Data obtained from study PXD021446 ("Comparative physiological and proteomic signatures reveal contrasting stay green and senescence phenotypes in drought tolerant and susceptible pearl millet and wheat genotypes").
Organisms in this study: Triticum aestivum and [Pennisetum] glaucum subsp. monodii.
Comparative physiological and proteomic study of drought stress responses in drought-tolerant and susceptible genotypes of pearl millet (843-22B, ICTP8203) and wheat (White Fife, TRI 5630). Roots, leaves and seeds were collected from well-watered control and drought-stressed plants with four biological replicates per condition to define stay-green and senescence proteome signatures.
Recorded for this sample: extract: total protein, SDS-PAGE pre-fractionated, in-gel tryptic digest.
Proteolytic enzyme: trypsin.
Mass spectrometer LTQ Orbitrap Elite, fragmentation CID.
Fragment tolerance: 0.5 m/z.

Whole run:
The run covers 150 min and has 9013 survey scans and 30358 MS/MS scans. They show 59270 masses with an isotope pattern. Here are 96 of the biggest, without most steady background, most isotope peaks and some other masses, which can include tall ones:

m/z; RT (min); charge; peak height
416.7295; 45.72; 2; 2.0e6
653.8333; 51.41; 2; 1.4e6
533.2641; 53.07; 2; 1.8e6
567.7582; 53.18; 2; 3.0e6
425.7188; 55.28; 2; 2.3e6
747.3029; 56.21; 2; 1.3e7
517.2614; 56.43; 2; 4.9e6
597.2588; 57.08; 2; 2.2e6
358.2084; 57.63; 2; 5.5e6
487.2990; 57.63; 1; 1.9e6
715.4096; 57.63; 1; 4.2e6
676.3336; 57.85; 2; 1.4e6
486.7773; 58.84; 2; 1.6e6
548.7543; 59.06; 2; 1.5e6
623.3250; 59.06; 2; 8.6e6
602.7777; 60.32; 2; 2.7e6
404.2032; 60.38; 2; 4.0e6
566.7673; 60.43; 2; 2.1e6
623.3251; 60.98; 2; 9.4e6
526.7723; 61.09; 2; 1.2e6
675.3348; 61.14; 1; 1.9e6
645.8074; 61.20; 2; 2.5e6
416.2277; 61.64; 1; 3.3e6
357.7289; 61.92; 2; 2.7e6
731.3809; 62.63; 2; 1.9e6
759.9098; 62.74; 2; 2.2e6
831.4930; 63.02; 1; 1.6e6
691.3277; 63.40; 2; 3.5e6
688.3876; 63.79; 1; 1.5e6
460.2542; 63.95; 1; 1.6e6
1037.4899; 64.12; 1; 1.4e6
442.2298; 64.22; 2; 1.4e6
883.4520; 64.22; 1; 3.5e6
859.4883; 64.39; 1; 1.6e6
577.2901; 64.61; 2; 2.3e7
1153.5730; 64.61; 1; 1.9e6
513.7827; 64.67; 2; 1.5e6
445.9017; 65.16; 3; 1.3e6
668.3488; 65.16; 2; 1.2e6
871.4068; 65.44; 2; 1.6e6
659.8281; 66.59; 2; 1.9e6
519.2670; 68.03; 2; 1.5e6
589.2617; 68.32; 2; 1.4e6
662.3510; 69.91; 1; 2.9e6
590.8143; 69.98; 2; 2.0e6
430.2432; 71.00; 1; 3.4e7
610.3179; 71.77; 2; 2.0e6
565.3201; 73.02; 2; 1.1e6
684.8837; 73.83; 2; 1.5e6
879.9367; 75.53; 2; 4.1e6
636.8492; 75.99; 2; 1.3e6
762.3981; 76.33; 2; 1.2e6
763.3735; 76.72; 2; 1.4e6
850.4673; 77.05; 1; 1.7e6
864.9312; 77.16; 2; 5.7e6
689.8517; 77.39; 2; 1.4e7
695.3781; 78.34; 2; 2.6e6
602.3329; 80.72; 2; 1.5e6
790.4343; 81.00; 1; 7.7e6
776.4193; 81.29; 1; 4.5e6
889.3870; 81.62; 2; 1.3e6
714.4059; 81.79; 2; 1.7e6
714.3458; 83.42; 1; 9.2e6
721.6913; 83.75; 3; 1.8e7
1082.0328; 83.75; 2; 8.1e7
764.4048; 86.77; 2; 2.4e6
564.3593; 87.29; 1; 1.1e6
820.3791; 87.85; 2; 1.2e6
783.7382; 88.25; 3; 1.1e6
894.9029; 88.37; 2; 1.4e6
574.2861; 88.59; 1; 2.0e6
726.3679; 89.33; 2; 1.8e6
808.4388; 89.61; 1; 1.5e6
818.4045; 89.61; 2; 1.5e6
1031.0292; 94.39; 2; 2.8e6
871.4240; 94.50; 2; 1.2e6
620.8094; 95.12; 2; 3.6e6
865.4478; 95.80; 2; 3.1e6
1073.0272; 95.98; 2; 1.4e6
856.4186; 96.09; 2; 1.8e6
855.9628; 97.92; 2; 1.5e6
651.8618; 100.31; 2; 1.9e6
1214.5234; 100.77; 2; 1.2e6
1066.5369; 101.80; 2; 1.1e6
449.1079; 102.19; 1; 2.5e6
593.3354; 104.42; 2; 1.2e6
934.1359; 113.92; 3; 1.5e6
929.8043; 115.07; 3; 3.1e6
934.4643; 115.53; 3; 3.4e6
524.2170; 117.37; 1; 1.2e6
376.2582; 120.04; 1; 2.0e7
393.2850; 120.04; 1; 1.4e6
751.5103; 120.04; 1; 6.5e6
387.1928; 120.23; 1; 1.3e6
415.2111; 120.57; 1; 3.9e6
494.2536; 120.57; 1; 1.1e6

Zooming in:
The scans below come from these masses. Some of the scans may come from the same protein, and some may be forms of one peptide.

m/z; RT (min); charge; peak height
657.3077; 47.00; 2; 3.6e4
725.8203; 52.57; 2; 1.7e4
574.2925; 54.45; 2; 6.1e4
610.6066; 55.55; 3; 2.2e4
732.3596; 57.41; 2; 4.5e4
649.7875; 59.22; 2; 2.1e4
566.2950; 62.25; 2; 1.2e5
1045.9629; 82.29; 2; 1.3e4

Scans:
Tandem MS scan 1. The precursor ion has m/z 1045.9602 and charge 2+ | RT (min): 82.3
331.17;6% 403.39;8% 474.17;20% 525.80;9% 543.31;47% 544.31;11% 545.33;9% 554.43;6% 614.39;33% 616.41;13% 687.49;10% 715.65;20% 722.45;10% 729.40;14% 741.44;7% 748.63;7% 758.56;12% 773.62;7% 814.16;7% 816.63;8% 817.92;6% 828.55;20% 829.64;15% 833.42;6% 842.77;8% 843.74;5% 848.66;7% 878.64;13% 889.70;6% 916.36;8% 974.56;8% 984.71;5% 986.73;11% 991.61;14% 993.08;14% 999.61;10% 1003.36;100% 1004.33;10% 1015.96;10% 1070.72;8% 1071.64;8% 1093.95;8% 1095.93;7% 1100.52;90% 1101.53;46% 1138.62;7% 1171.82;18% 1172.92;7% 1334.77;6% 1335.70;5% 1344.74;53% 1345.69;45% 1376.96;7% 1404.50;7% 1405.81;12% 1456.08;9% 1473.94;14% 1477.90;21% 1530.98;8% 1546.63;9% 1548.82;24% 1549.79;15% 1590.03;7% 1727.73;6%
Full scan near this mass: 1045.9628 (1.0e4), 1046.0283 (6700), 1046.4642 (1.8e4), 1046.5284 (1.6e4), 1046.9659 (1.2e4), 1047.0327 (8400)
Rank 1: GGDSWDEPFPSSAAAAAAGGGGR (secure)
Source protein: PB1 domain-containing protein (CFC21_045629, A0A9R1JYW9, Triticum aestivum)
Ions assigned: 403.39 y5 | 474.17 y6 | 616.41 y8 | 687.49 y9 | 758.56 y10 | 916.36 y12 | 1003.36 y13 | 1100.52 y14 | 1344.74 y16 | 1473.94 y17 | 991.61 b9 | 1404.50 b14 | 1546.63 b16 | 741.44 y10-NH3 | 729.40 b7-H2O | 1727.73 b19-H2O | 1004.33 y13 M+1 | 1101.53 y14 M+1 | 1345.69 y16 M+1

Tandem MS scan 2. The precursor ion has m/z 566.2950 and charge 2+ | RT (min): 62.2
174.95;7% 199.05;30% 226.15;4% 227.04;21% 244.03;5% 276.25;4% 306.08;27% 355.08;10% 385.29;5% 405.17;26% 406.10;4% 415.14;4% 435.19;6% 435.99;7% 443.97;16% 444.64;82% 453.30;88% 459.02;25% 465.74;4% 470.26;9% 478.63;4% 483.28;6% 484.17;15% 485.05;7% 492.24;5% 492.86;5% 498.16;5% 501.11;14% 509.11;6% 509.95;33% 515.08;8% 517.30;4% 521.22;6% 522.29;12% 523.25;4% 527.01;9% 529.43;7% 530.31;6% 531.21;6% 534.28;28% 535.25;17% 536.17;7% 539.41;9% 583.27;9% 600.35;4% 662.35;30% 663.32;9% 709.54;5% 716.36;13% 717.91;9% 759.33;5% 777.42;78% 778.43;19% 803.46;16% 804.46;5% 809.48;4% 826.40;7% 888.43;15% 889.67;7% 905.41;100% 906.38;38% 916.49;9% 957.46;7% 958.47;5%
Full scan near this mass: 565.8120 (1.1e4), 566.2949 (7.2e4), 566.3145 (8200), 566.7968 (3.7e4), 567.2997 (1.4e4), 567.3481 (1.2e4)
Rank 1: LLQDQEVMR (secure)
Source protein: V-type proton ATPase subunit C (LOC123149800, A0A9R1DIL2, Triticum aestivum)
Ions assigned: 174.95 y1 | 306.08 y2 | 405.17 y3 | 534.28 y4 | 662.35 y5 | 777.42 y6 | 905.41 y7 | 453.30 y7^2+ | 509.95 y8^2+ | 227.04 b2 | 355.08 b3 | 470.26 b4 | 826.40 b7 | 957.46 b8 | 517.30 y4-NH3 | 759.33 y6-H2O | 888.43 y7-NH3 | 809.48 b7-NH3 | 199.05 a2 | 406.10 y3 M+1 | 663.32 y5 M+1 | 778.43 y6 M+1 | 906.38 y7 M+1 | 958.47 b8 M+1

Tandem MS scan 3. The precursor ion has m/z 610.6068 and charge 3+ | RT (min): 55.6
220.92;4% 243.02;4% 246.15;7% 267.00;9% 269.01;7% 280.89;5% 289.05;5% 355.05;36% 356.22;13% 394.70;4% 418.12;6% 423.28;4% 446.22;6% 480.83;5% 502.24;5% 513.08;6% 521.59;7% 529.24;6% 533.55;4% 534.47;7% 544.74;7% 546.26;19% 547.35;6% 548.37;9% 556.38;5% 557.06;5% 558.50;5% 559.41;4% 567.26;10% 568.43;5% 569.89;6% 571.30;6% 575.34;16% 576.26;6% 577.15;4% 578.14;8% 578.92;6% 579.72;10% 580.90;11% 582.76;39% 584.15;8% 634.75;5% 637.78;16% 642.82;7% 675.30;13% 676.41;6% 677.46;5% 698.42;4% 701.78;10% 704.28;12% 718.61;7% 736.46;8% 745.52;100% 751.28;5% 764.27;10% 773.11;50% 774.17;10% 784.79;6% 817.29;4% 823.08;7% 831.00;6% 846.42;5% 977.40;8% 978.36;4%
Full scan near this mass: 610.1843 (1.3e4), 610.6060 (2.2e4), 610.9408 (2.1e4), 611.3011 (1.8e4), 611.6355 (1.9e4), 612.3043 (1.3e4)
Rank 1: none found

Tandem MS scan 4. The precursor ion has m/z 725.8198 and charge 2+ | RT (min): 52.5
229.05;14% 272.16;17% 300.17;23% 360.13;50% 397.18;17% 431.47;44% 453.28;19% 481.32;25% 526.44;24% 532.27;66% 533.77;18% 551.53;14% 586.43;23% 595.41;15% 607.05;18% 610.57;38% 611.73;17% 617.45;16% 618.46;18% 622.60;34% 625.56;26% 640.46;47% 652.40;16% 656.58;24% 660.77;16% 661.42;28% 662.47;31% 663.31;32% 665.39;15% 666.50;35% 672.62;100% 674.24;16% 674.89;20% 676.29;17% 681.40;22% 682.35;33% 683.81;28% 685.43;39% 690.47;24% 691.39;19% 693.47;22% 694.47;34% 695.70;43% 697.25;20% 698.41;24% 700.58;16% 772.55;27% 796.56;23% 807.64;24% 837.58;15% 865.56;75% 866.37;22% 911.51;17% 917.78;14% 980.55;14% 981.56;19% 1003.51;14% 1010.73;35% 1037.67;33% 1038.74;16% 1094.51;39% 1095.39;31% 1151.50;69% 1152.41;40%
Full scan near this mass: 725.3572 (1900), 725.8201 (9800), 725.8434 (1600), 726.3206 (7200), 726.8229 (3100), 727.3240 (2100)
Rank 1: GGGGAGGGDFGETAGGAR (secure)
Source protein: Flowering time control protein FCA (CFC21_071139, A0A9R1HGG3, Triticum aestivum)
Ions assigned: 360.13 y4 | 431.47 y5 | 532.27 y6 | 661.42 y7 | 865.56 y9 | 980.55 y10 | 1037.67 y11 | 1094.51 y12 | 1151.50 y13 | 640.46 y15^2+ | 229.05 b4 | 300.17 b5 | 586.43 b9 | 453.28 b8-H2O | 272.16 a5 | 866.37 y9 M+1 | 1038.74 y11 M+1 | 1095.39 y12 M+1 | 1152.41 y13 M+1

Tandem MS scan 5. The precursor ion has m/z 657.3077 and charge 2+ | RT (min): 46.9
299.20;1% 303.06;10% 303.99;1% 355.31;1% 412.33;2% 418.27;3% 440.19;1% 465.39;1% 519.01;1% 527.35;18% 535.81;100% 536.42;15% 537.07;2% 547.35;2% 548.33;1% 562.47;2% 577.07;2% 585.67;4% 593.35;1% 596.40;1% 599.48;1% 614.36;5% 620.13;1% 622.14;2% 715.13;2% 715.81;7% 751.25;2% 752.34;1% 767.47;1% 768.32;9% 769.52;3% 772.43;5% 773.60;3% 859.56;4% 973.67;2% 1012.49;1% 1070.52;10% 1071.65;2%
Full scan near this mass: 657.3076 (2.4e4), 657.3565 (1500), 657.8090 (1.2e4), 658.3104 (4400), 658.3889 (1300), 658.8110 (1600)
Rank 1: SGVPNSGPAEDQR (secure)
Source protein: PB1 domain-containing protein (CFC21_045629, A0A9R1JYW9, Triticum aestivum)
Ions assigned: 303.06 y2 | 418.27 y3 | 772.43 y7 | 859.56 y8 | 1070.52 y10 | 535.81 y10^2+ | 585.67 y11^2+ | 773.60 y7 M+1 | 1071.65 y10 M+1

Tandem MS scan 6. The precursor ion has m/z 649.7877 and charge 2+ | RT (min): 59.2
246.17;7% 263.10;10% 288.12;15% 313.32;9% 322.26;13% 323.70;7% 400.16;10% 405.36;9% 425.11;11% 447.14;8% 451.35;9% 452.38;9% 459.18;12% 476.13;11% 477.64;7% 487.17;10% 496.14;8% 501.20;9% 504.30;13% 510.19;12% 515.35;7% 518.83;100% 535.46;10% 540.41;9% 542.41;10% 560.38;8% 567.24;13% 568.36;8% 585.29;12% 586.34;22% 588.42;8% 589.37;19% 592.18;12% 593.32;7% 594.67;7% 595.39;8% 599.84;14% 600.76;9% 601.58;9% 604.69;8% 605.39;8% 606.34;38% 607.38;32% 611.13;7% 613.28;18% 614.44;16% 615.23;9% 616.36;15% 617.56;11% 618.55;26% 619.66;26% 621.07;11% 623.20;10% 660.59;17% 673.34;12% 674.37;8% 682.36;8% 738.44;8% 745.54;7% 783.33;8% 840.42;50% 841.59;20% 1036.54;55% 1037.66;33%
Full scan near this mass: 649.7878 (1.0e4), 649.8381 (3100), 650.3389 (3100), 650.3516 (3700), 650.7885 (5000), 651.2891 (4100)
Rank 1: DM(+15.99)PVGTDAASYR (probable)
Source protein: PB1 domain-containing protein (CFC21_045629, A0A9R1JYW9, Triticum aestivum)
Ions assigned: 425.11 y3 | 496.14 y4 | 567.24 y5 | 682.36 y6 | 783.33 y7 | 840.42 y8 | 1036.54 y10 | 518.83 y10^2+ | 263.10 b2 | 459.18 b4 | 841.59 y8 M+1 | 1037.66 y10 M+1

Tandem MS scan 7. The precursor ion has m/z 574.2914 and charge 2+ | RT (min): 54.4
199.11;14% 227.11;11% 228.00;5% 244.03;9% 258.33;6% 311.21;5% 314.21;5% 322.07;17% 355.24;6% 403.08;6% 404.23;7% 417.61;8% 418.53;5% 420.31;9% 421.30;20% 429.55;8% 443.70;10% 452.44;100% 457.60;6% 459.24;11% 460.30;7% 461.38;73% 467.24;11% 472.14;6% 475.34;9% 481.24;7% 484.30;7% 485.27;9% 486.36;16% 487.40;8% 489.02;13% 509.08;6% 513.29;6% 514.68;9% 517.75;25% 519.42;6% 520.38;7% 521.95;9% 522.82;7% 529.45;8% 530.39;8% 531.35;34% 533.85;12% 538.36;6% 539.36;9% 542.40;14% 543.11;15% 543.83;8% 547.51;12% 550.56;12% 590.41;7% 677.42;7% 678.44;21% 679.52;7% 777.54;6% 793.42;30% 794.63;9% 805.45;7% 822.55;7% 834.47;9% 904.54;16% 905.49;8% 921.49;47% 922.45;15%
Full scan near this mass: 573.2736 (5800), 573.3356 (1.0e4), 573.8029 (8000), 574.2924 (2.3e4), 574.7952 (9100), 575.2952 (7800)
Compared with scan 2, this peptide measures about 15.99 Da heavier. The peaks in common include scan 2's b2 and b3. Moved by the same mass: scan 2's y2 to 322.07, y3 to 421.30, y4 to 550.56, y5 to 678.44, y6 to 793.42.
Rank 1: LLQDQEVM(+15.99)R (secure)
Source protein: V-type proton ATPase subunit C (LOC123149800, A0A9R1DIL2, Triticum aestivum)
Ions assigned: 322.07 y2 | 421.30 y3 | 550.56 y4 | 678.44 y5 | 793.42 y6 | 921.49 y7 | 461.38 y7^2+ | 517.75 y8^2+ | 227.11 b2 | 355.24 b3 | 404.23 y3-NH3 | 904.54 y7-NH3 | 199.11 a2 | 452.44 b4-H2O or y7-H2O^2+ | 679.52 y5 M+1 | 905.49 y7-NH3 M+1 | 922.45 y7 M+1

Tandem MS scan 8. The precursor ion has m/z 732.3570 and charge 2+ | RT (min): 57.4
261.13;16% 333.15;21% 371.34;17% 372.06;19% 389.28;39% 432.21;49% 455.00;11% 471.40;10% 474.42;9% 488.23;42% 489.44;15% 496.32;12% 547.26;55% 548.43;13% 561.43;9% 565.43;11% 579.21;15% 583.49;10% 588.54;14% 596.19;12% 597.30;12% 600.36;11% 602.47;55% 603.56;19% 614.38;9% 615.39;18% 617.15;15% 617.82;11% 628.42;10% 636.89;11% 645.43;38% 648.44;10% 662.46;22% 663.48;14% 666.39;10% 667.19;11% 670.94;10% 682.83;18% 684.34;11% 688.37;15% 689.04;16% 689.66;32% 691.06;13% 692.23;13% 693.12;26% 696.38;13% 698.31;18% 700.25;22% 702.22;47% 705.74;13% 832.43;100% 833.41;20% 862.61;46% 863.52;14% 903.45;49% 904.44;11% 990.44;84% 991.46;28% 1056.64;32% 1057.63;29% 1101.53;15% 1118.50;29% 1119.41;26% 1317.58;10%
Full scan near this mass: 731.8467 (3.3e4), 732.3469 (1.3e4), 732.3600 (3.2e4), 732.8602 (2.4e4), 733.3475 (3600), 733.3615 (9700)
Rank 1: SSK(+43.01)QSALGDDVSAR (favoured) / (+43.01)-SSKQSALGDDVSAR (outside chance)
The peaks do not settle the modification site.
Source protein: Scarecrow-like protein 9 (CFC21_064566, A0A9R1H208, Triticum aestivum)
Ions assigned (top candidate): 333.15 y3 | 432.21 y4 | 547.26 y5 | 832.43 y8 | 903.45 y9 | 990.44 y10 | 1118.50 y11 | 689.04 y13^2+ | 1101.53 y11-NH3 | 645.43 y12^2+ or b13^2+ | 548.43 y5 M+1 | 833.41 y8 M+1 | 904.44 y9 M+1 | 991.46 y10 M+1 | 1119.41 y11 M+1

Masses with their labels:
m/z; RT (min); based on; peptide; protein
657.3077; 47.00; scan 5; SGVPNSGPAEDQR; PB1 domain-containing protein (A0A9R1JYW9)
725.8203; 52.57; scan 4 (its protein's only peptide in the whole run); GGGGAGGGDFGETAGGAR; Flowering time control protein FCA (A0A9R1HGG3) (rests on one peptide)
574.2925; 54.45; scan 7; LLQDQEVM(+15.99)R; V-type proton ATPase subunit C (A0A9R1DIL2)
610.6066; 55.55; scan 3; unknown; -
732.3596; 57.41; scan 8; SSK(+43.01)QSALGDDVSAR (site uncertain); Scarecrow-like protein 9 (A0A9R1H208)
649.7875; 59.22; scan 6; DM(+15.99)PVGTDAASYR; PB1 domain-containing protein (A0A9R1JYW9)
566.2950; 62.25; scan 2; LLQDQEVMR; V-type proton ATPase subunit C (A0A9R1DIL2)
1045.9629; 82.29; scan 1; GGDSWDEPFPSSAAAAAAGGGGR; PB1 domain-containing protein (A0A9R1JYW9)

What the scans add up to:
- Scans 1, 5 and 6: 3 peptides of PB1 domain-containing protein (CFC21_045629, A0A9R1JYW9, Triticum aestivum). These scans cover residues 28-50, 226-238 and 397-408 of its 663 residues.